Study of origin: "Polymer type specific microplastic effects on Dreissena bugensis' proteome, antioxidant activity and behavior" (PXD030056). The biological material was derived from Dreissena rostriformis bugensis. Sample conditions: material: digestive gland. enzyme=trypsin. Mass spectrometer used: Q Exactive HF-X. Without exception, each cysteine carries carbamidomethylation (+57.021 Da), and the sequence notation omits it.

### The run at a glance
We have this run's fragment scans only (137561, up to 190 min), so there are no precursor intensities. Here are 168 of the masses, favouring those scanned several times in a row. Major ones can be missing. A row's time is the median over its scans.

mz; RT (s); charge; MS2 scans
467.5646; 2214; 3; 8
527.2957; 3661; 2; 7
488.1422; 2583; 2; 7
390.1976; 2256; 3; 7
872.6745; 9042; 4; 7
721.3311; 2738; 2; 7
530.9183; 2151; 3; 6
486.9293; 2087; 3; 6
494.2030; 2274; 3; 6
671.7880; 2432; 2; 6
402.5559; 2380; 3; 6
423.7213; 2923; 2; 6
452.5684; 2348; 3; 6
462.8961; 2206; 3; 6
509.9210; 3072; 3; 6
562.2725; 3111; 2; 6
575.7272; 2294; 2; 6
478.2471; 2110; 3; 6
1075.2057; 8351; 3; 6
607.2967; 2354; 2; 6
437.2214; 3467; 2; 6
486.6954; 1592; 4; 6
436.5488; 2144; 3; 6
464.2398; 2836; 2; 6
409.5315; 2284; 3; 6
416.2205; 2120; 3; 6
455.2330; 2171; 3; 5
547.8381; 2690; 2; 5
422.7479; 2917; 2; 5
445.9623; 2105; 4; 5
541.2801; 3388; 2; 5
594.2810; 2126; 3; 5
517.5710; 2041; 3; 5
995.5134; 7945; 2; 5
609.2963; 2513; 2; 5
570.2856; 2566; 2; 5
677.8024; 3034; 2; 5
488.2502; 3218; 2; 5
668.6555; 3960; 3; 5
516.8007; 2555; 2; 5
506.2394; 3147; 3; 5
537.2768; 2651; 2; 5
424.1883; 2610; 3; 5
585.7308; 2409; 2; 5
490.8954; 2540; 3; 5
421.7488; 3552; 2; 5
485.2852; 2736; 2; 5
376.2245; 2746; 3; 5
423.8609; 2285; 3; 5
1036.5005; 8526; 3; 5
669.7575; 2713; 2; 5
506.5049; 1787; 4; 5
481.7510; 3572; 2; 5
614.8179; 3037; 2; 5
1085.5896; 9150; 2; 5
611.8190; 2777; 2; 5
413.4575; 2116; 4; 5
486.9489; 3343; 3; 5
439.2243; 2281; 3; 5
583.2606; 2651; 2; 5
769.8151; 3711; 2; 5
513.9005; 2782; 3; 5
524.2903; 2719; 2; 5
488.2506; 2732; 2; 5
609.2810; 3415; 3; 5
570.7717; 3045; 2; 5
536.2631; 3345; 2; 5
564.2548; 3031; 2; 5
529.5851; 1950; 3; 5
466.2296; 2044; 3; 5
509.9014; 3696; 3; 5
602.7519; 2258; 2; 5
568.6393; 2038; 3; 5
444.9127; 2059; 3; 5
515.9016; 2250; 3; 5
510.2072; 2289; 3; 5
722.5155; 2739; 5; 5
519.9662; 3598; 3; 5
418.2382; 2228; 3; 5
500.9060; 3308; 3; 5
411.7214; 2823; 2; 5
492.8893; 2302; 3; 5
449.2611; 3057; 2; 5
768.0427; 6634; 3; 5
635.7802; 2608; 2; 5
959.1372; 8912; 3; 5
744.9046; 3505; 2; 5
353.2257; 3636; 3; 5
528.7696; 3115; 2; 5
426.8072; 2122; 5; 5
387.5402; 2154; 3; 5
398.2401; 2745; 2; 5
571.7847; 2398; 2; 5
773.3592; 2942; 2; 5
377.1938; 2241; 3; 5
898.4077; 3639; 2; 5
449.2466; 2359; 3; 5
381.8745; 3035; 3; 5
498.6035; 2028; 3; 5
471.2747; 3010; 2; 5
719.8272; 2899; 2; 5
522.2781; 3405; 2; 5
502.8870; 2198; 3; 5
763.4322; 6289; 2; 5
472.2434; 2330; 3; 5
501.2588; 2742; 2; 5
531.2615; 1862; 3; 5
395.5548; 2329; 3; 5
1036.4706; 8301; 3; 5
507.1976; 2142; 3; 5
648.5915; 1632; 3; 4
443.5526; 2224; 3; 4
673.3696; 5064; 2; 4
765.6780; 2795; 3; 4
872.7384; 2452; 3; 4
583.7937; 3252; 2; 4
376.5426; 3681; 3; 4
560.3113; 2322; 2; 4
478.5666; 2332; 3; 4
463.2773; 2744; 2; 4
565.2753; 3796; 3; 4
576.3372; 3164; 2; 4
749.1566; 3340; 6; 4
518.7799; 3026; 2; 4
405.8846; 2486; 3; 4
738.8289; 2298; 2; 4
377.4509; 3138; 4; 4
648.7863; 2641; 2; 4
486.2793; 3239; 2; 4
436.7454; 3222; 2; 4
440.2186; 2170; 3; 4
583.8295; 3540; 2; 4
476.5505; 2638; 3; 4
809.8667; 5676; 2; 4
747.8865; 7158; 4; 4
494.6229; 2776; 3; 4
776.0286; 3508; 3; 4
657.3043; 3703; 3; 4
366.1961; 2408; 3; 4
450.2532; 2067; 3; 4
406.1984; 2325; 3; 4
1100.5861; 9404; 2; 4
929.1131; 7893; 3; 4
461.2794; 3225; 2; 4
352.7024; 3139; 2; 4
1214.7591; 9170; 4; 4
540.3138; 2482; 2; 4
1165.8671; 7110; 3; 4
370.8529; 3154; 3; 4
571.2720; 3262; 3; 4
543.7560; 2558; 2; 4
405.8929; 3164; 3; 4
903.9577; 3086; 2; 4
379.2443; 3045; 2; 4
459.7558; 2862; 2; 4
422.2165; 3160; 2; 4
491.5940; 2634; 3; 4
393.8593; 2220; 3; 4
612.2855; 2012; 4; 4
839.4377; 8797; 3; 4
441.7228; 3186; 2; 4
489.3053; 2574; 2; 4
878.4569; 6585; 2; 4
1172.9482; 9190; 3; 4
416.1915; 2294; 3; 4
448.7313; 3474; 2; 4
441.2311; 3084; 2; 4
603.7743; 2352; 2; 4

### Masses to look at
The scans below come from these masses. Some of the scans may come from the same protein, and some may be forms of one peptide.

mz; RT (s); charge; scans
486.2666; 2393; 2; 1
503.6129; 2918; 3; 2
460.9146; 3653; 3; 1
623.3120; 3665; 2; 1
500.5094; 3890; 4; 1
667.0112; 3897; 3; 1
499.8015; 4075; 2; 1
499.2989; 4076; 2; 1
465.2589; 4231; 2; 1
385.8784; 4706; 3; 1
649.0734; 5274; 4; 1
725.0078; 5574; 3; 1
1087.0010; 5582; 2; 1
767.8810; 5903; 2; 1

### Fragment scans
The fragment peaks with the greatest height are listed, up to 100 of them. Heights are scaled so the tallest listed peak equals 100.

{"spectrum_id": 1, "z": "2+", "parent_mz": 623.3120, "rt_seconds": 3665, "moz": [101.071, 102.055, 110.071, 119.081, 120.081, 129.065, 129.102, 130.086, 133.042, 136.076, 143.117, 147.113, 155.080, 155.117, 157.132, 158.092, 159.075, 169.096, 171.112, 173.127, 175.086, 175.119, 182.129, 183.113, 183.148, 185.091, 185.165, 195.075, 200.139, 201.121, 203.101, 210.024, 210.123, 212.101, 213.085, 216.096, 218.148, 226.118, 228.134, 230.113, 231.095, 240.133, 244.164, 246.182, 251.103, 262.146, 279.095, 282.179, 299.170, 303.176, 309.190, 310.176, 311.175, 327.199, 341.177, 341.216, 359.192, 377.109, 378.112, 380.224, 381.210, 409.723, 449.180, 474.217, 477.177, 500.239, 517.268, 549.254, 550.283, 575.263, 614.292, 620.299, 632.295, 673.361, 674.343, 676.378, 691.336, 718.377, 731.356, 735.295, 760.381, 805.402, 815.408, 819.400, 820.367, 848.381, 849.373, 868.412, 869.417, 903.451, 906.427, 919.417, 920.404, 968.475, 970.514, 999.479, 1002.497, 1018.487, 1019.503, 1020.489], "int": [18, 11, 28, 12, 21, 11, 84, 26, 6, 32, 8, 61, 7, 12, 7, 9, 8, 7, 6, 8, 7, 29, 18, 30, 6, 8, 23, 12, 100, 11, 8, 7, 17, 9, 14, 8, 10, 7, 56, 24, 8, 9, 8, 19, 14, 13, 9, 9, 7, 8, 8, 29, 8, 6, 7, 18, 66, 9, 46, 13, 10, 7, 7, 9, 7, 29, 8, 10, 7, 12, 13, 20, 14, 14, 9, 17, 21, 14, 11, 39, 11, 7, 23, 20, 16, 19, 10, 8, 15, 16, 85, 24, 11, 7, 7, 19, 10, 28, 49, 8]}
Assignments: y1 = 147.11, y3 = 359.19, y4 = 474.22, y5 = 575.26, y6 = 735.30, y7 = 848.38, y8 = 919.42, y9 = 1018.49, b2 = 228.13, b3 = 327.20, y1-H2O = 129.10, y1-NH3 = 130.09, y3-H2O = 341.18, b2-H2O = 210.12, b3-H2O = 309.19, b3-NH3 = 310.18, b4-NH3 = 381.21, b8-H2O = 869.42, a1 = 101.07, a2 = 200.14, int CTD = 377.11, C(cam) immonium = 133.04
Best candidate: QVVALCTDPDK [near certain, 99%]

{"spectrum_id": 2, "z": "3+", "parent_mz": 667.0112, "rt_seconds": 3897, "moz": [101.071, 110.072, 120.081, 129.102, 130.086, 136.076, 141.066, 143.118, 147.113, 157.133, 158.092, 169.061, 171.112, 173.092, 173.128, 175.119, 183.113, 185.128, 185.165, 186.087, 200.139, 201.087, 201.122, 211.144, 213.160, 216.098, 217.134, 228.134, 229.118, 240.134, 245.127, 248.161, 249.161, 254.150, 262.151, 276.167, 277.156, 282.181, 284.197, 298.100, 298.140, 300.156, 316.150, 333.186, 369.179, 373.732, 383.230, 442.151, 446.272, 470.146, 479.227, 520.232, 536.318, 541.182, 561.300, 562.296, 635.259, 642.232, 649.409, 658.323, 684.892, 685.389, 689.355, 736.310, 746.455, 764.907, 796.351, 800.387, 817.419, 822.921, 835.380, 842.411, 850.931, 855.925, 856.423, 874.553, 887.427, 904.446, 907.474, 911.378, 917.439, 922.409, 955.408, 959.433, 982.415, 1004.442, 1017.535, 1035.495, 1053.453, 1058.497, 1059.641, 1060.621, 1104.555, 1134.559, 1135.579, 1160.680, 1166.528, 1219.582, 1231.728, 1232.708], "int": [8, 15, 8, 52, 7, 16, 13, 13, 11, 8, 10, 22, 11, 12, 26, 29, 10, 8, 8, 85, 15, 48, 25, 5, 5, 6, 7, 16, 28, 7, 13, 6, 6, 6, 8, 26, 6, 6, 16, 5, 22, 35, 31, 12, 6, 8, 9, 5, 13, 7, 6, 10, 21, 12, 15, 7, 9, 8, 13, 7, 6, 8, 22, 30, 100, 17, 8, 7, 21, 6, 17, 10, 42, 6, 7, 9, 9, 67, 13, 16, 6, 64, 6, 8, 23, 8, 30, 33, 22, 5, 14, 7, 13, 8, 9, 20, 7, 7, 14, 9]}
Assignments: y1 = 175.12, y4 = 536.32, y5 = 649.41, y6 = 746.46, y6^2+ = 373.73, y7 = 874.55, y9 = 1059.64, y10 = 1160.68, y11 = 1231.73, y12^2+ = 684.89, y13^2+ = 764.91, y15^2+ = 850.93, y16^2+ = 907.47, b2 = 186.09, b16^2+ = 856.42, y15-NH3^2+ = 842.41, b2-NH3 = 169.06, b17-NH3^2+ = 904.45, a2 = 158.09, int GDCH = 470.15, Q immonium = 101.07, H immonium = 110.07, F immonium = 120.08, y12^2+ M+1 = 685.39
Best candidate: ANIGDCHATGQKPLTFIR [near certain, 99%]

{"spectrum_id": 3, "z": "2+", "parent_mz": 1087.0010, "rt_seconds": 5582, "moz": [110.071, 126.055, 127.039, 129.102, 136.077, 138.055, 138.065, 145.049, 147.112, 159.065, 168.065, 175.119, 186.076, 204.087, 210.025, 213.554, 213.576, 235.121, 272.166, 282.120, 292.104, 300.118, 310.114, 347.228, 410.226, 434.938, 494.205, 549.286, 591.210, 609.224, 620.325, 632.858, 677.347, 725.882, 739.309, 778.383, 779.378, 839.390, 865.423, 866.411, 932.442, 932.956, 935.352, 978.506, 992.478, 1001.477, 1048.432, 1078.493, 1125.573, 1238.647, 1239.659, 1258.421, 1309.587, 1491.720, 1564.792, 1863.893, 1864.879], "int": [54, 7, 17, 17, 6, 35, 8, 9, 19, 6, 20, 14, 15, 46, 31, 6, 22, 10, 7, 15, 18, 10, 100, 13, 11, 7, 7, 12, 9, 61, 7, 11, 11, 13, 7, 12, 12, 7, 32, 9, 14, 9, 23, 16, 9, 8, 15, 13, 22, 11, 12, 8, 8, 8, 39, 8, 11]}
Assignments: y1 = 147.11, y3 = 347.23, y5 = 549.29, y6 = 620.33, y7 = 677.35, y8 = 778.38, y9 = 865.42, y10 = 978.51, y11 = 1125.57, y12 = 1238.65, y15 = 1564.79, y18 = 1863.89, y18^2+ = 932.44, b3 = 310.11, b5 = 494.21, b6 = 609.22, b9 = 935.35, b10 = 1048.43, y1-H2O = 129.10, y19-NH3^2+ = 992.48, b3-H2O = 292.10, b6-H2O = 591.21, a3 = 282.12, prec-NH3^2+ = 1078.49, int HP = 235.12, int PSD = 300.12, H immonium = 110.07, y12 M+1 = 1239.66
Best candidate: DGHPSDPNDIFLSTGASDSIK [near certain, 99%]

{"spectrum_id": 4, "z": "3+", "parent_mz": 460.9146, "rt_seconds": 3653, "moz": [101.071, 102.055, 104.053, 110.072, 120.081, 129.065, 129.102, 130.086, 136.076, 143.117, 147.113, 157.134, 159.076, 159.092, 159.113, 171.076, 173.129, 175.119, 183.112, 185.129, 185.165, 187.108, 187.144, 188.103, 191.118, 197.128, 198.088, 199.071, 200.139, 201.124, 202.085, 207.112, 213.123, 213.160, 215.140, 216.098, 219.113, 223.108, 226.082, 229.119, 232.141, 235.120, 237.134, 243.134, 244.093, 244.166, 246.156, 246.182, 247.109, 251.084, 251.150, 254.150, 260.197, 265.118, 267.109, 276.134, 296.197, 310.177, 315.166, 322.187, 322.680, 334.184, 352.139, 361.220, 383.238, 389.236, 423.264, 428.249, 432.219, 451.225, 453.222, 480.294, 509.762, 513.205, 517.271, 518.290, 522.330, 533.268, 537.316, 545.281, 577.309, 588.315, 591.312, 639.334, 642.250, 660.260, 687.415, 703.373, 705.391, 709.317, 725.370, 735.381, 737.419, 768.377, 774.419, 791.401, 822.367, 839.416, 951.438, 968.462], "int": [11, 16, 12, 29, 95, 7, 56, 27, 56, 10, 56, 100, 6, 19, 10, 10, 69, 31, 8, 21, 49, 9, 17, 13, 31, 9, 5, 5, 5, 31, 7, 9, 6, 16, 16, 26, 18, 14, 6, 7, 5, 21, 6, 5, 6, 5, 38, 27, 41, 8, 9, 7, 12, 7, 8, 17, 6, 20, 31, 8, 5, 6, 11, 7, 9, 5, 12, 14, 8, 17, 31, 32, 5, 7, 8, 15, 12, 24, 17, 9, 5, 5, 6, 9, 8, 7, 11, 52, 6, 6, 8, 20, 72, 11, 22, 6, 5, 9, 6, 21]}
Assignments: y1 = 147.11, y2 = 246.18, y3 = 383.24, y4 = 480.29, y6 = 725.37, y7 = 839.42, y8 = 968.46, b2 = 213.16, y1-H2O = 129.10, y1-NH3 = 130.09, y5-NH3 = 577.31, y8-NH3 = 951.44, b3-H2O = 296.20, b6-NH3 = 639.33, a2 = 185.17, E immonium = 102.06, M immonium = 104.05, H immonium = 110.07
Best candidate: VLTVENMNPHVK [near certain, 99%]

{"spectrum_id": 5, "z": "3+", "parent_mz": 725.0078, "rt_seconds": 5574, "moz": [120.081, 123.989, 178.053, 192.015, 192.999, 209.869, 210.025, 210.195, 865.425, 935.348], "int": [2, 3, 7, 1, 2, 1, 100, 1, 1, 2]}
Assignments: y9 = 865.43, b9 = 935.35, F immonium = 120.08
Best candidate: DGHPSDPNDIFLSTGASDSIK [toss-up, 60%]

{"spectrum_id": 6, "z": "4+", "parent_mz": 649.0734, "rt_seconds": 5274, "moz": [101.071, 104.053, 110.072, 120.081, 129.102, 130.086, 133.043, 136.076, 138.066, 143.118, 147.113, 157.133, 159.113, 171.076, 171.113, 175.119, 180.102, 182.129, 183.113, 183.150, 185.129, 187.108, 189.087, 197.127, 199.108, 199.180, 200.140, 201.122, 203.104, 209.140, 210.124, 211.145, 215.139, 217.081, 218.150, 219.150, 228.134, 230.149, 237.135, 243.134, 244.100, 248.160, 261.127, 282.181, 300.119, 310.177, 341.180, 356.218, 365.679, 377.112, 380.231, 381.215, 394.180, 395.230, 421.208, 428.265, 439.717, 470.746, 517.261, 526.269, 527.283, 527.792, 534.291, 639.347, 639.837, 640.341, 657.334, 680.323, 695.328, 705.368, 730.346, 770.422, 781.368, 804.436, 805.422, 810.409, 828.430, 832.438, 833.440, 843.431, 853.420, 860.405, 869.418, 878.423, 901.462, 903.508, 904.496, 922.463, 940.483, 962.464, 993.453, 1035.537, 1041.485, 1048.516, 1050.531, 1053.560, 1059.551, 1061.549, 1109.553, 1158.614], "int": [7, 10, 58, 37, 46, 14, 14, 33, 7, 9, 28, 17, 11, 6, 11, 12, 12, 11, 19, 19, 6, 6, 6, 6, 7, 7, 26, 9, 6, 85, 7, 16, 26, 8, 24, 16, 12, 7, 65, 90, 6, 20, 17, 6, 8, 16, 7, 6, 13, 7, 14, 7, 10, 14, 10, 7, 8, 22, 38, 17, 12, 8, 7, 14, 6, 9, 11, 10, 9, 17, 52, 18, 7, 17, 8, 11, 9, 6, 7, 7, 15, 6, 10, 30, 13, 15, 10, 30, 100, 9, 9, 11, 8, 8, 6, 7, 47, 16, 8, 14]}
Assignments: y1 = 147.11, y2 = 218.15, y5 = 517.26, y6 = 680.32, y7 = 781.37, y8 = 878.42, y8^2+ = 439.72, y9 = 993.45, y15^2+ = 853.42, y18^2+ = 1041.49, b2 = 228.13, y1-H2O = 129.10, y1-NH3 = 130.09, y2-NH3 = 201.12, y8-H2O = 860.41, b2-H2O = 210.12, b3-NH3 = 310.18, b4-H2O = 380.23, b4-NH3 = 381.22, b8-H2O = 869.42, a1 = 101.07, a2 = 200.14, int PSD = 300.12, int PDK = 341.18, int CTD = 377.11, M immonium = 104.05, C(cam) immonium = 133.04, Y immonium = 136.08
Best candidate: QVVALCTDPDKLMKDPTYPSDAK picked at isotope +1 [very likely, 90%]

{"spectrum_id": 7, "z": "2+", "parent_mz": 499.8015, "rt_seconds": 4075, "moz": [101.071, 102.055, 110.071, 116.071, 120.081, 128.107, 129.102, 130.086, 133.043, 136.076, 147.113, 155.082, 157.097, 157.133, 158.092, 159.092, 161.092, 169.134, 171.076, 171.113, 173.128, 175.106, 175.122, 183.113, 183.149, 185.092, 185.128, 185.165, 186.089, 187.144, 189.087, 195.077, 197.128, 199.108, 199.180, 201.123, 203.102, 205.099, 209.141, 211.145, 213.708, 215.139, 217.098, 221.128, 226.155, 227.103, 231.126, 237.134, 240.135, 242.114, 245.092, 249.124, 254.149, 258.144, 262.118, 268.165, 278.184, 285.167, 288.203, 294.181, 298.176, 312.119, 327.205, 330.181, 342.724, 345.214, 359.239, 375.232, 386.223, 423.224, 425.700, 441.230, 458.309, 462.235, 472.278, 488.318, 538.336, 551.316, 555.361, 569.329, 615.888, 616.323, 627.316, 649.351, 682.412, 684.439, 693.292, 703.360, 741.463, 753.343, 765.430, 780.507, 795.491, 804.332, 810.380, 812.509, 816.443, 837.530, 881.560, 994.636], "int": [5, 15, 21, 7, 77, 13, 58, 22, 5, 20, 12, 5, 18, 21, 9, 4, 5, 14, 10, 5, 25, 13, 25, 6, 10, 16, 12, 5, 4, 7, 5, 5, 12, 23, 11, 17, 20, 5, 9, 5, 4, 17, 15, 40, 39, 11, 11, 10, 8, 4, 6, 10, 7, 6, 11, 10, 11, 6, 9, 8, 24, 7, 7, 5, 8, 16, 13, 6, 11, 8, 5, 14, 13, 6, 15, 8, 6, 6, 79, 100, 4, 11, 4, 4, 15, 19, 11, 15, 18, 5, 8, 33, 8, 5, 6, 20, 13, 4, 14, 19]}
Assignments: y1 = 147.11, y4 = 472.28, y5 = 569.33, y5^2+ = 285.17, y6 = 682.41, y7 = 795.49, b2 = 203.10, y1-H2O = 129.10, y1-NH3 = 130.09, y2-H2O = 258.14, y5-H2O = 551.32, b2-H2O = 185.09, b3-H2O = 298.18, a2 = 175.11, E immonium = 102.06
Best candidate: TTILPPVEK picked at isotope +1 [near certain, 99%]

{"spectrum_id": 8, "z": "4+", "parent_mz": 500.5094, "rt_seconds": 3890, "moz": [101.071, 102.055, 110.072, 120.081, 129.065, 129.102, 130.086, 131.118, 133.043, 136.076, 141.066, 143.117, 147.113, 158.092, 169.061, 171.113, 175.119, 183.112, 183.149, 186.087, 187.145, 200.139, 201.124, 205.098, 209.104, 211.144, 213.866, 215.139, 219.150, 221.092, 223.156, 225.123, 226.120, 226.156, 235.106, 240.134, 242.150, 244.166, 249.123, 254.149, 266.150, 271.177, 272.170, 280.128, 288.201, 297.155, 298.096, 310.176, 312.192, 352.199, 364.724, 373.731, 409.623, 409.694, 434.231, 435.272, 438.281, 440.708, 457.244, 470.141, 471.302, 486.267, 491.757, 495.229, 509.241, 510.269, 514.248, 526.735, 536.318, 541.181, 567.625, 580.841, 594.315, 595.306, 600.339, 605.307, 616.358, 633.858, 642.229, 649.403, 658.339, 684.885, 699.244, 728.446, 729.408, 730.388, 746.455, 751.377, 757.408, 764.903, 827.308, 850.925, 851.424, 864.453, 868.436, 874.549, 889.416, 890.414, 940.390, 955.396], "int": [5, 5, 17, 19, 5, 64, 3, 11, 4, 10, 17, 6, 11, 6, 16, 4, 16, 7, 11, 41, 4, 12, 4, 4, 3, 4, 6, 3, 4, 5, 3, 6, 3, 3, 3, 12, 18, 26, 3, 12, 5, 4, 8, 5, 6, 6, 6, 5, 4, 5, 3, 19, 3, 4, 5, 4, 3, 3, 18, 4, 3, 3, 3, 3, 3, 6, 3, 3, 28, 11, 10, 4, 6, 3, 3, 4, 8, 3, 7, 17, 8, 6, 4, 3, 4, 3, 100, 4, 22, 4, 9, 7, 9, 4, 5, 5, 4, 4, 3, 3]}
Same neutral mass as scan 2, in a different charge state and at about the same time. Recurring here: scan 2's y4, y5, y6, y6^2+, y7, y12^2+, y13^2+ and y15^2+.
Assignments: y1 = 175.12, y2 = 288.20, y3 = 435.27, y4 = 536.32, y5 = 649.40, y6 = 746.46, y6^2+ = 373.73, y7 = 874.55, y10^2+ = 580.84, y11^2+ = 616.36, y12^2+ = 684.89, y13^2+ = 764.90, y13^3+ = 510.27, y15^2+ = 850.93, y15^3+ = 567.63, y16^3+ = 605.31, b2 = 186.09, b9 = 940.39, y6-H2O = 728.45, y6-H2O^2+ = 364.72, b2-NH3 = 169.06, a2 = 158.09, a3 = 271.18, int IG-CO = 143.12, int IG = 171.11, int PL-CO = 183.15, int LT-CO = 187.15, int HA = 209.10, int PL = 211.14, int LT = 215.14, int KP = 226.16, int TF = 249.12, int CH = 298.10, int PLT = 312.19, int GDCH = 470.14, Q immonium = 101.07, H immonium = 110.07, F immonium = 120.08, C(cam) immonium = 133.04, y15^2+ M+1 = 851.42
Best candidate: ANIGDCHATGQKPLTFIR [near certain, 99%]

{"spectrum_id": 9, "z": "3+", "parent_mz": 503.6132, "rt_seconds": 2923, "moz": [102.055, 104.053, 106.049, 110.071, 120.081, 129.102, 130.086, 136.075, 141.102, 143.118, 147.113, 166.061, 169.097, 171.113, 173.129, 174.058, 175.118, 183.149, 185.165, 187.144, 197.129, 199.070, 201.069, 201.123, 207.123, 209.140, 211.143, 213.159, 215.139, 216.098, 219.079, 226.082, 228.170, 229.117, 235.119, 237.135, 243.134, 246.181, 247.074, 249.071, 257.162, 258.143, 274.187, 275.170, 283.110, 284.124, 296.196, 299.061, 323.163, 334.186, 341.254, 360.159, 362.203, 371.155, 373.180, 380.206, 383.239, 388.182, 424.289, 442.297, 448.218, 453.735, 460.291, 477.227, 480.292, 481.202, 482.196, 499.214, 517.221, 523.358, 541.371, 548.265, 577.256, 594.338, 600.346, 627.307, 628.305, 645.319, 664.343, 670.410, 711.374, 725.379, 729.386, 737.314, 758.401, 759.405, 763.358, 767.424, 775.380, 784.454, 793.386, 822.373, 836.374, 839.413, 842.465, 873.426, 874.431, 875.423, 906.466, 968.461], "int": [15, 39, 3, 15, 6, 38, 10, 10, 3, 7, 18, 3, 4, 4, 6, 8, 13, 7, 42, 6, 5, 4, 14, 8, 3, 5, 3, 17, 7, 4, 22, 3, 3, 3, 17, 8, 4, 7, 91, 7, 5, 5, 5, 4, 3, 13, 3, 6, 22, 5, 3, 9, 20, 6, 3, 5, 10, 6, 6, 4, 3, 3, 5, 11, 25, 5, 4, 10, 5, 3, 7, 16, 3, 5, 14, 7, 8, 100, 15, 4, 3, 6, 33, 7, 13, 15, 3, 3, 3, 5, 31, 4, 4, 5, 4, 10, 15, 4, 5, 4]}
Compared with scan 4, this peptide measures about 128.10 Da heavier. Recurring here: that scan's y1, y2, y3, y4, y6, y7 and y8. Shifted by that mass: that scan's b2 to 341.25 (b3 here).
Assignments: y1 = 147.11, y2 = 246.18, y3 = 383.24, y4 = 480.29, y5 = 594.34, y6 = 725.38, y7 = 839.41, y8 = 968.46, b2 = 228.17, b3 = 341.25, b4 = 442.30, b5 = 541.37, b6 = 670.41, b7 = 784.45, y1-H2O = 129.10, y1-NH3 = 130.09, b2-NH3 = 211.14, b4-H2O = 424.29, b5-H2O = 523.36, b7-NH3 = 767.42, E immonium = 102.06, M immonium = 104.05, H immonium = 110.07
Best candidate: KVLTVENMNPHVK [near certain, 99%]

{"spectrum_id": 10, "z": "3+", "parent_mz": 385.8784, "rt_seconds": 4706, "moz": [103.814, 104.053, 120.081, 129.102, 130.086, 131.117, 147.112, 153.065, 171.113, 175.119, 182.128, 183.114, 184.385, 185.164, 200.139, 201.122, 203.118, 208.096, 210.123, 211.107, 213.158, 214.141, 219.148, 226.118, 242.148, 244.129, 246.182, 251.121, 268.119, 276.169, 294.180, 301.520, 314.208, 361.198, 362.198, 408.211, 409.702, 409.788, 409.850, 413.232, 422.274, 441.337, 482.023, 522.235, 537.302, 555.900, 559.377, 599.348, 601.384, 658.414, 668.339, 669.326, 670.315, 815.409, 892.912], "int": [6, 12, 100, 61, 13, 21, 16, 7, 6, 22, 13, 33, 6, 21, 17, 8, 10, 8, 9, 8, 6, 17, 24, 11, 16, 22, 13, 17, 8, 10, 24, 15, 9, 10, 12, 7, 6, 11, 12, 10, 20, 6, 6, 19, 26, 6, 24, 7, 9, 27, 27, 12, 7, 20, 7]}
Assignments: y1 = 147.11, y2 = 294.18, y3 = 422.27, y4 = 537.30, y5 = 668.34, y6 = 815.41, y6^2+ = 408.21, b2 = 242.15, y1-H2O = 129.10, y1-NH3 = 130.09, y2-H2O = 276.17, int FMDK = 522.24, M immonium = 104.05, F immonium = 120.08
Best candidate: LQVFMDKFK [near certain, 99%]

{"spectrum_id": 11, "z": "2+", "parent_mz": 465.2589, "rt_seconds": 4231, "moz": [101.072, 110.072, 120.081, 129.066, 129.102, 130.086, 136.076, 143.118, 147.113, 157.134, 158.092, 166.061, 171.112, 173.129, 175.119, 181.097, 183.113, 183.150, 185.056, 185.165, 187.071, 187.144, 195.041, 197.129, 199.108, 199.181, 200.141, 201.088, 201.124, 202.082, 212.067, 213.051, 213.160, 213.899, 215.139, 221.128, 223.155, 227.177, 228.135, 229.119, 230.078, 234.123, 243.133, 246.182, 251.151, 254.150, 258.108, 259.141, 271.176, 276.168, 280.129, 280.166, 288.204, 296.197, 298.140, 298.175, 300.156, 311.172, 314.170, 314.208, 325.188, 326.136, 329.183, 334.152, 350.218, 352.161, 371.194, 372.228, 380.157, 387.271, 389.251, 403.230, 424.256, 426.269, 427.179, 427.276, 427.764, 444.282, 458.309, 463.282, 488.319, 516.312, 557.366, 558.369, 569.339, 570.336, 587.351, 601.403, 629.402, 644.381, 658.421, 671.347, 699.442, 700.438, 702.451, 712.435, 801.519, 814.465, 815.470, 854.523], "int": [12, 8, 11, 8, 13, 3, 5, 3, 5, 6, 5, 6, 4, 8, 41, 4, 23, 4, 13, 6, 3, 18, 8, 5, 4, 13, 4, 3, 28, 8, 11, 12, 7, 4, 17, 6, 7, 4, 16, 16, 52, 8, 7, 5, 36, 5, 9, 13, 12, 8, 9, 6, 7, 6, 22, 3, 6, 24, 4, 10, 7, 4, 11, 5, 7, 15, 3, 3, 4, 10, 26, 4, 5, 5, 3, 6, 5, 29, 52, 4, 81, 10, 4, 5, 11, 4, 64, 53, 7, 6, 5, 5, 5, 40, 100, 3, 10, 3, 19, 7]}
Assignments: y1 = 175.12, y2 = 288.20, y3 = 387.27, y4 = 458.31, y5 = 587.35, y6 = 700.44, b2 = 230.08, y1-NH3 = 158.09, y2-NH3 = 271.18, y5-H2O = 569.34, b2-H2O = 212.07, b2-NH3 = 213.05, b3-NH3 = 326.14, a2 = 202.08, int EAV = 300.16, int IEA = 314.17
Best candidate: DNIEAVIR [very likely, 90%]

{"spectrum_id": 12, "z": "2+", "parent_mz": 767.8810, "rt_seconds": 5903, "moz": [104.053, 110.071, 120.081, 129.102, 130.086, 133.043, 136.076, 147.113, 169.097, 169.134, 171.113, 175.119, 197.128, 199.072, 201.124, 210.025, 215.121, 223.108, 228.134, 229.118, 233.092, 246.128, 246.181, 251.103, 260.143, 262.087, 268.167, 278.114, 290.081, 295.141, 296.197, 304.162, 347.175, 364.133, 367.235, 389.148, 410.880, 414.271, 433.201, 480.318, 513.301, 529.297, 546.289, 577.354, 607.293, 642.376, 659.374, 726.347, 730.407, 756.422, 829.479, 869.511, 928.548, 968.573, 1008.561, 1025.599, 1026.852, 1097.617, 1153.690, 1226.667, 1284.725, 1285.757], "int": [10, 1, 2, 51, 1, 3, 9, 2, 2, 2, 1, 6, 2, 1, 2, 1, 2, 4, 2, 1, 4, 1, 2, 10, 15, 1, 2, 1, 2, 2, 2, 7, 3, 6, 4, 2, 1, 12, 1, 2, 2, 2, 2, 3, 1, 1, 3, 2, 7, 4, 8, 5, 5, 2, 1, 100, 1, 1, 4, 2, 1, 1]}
Assignments: y1 = 147.11, y2 = 246.18, y4 = 414.27, y5 = 529.30, y6 = 642.38, y7 = 756.42, y8 = 869.51, y9 = 968.57, y10 = 1097.62, b3 = 278.11, y1-H2O = 129.10, y1-NH3 = 130.09, C(cam) immonium = 133.04, Y immonium = 136.08
Best candidate: GGYCEVINLDPAVK [very likely, 90%]

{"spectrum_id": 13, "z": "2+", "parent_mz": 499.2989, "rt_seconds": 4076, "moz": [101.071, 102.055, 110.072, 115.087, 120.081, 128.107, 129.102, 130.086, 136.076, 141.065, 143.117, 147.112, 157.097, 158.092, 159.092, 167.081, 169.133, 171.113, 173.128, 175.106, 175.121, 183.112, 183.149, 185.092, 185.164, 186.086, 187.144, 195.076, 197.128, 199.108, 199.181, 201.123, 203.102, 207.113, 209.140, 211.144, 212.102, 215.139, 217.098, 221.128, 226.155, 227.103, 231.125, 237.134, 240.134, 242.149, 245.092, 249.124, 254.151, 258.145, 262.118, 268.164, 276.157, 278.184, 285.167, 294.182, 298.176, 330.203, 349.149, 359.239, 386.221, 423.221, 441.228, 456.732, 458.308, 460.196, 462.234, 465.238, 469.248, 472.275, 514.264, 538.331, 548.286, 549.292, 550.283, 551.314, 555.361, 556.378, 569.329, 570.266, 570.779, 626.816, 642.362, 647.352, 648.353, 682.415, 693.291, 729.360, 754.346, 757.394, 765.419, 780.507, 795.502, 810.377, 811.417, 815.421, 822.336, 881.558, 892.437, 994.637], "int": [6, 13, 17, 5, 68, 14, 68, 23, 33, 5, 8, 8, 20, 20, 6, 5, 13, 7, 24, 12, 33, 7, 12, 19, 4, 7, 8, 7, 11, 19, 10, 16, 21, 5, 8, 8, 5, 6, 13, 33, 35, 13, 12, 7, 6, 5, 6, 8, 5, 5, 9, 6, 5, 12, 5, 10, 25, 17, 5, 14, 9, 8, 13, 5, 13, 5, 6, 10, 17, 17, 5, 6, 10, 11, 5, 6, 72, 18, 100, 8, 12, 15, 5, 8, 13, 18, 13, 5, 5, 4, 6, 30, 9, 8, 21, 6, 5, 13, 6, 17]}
Assignments: y1 = 147.11, y2 = 276.16, y4 = 472.28, y5 = 569.33, y5^2+ = 285.17, y6 = 682.42, y7 = 795.50, b2 = 203.10, y1-H2O = 129.10, y1-NH3 = 130.09, y2-H2O = 258.15, y5-H2O = 551.31, b2-H2O = 185.09, b3-H2O = 298.18, a2 = 175.11, E immonium = 102.06
Best candidate: TTILPPVEK [near certain, 99%]

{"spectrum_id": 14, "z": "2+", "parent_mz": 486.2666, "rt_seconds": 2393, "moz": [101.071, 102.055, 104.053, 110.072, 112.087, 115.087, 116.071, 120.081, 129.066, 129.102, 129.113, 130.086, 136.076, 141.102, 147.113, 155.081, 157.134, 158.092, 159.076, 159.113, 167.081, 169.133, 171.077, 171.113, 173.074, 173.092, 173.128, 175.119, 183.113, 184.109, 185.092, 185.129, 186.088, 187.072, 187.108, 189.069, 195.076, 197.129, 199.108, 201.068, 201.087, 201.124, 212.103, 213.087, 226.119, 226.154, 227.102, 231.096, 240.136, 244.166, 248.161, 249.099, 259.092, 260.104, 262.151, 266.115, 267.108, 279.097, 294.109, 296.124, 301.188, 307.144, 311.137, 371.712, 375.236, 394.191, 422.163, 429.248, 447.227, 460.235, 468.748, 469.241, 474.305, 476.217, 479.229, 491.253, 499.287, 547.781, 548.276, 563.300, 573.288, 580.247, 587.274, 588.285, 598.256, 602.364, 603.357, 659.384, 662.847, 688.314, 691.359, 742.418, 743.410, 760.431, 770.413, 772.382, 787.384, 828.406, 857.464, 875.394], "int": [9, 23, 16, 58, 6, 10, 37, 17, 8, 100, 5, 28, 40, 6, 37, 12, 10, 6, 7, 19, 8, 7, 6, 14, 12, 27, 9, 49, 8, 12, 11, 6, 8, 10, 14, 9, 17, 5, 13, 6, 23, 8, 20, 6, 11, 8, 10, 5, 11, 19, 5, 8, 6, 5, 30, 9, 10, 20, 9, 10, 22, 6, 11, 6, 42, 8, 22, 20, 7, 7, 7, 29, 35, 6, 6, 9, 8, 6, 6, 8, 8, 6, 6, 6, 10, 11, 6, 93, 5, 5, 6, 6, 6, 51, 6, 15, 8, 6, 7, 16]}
Assignments: y1 = 175.12, y2 = 262.15, y3 = 375.24, y4 = 474.31, y5 = 602.36, y6 = 659.38, y7 = 760.43, y8^2+ = 429.25, b2 = 212.10, y1-NH3 = 158.09, y7-H2O = 742.42, y7-NH3 = 743.41, y7-H2O^2+ = 371.71, b2-NH3 = 195.08, b3-NH3 = 296.12, a2 = 184.11, Q immonium = 101.07, R-NH3 immonium = 112.09, R immonium = 129.11
Best candidate: NPTGQVLSR [near certain, 99%]

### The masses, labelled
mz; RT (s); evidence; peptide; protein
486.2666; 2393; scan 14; NPTGQVLSR; alanine transaminase (A0A9D4R0U8)
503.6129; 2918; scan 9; KVLTVENMNPHVK; alanine transaminase (A0A9D4R0U8)
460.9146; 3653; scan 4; VLTVENMNPHVK; alanine transaminase (A0A9D4R0U8)
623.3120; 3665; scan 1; QVVALCTDPDK; alanine transaminase (A0A9D4R0U8)
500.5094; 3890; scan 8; ANIGDCHATGQKPLTFIR; alanine transaminase (A0A9D4R0U8)
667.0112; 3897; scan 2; ANIGDCHATGQKPLTFIR; alanine transaminase (A0A9D4R0U8)
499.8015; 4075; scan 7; TTILPPVEK picked at isotope +1; alanine transaminase (A0A9D4R0U8)
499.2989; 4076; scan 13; TTILPPVEK; alanine transaminase (A0A9D4R0U8)
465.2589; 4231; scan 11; DNIEAVIR; alanine transaminase (A0A9D4R0U8)
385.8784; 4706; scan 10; LQVFMDKFK; alanine transaminase (A0A9D4R0U8)
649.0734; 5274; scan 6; QVVALCTDPDKLMKDPTYPSDAK picked at isotope +1; alanine transaminase (A0A9D4R0U8)
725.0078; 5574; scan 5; DGHPSDPNDIFLSTGASDSIK (uncertain); alanine transaminase (A0A9D4R0U8), if the peptide is right
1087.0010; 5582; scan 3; DGHPSDPNDIFLSTGASDSIK; alanine transaminase (A0A9D4R0U8)
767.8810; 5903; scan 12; GGYCEVINLDPAVK; alanine transaminase (A0A9D4R0U8)

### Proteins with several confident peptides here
- Scans 1, 2, 3, 4, 6, 7, 8, 9, 10, 11, 12, 13 and 14: 11 peptides of alanine transaminase (DPMN_092291, A0A9D4R0U8, Dreissena polymorpha). These scans cover residues 30-42, 77-117, 156-176, 256-272, 335-348 and 479-496 of its 507 residues. Scan 5 may belong here too.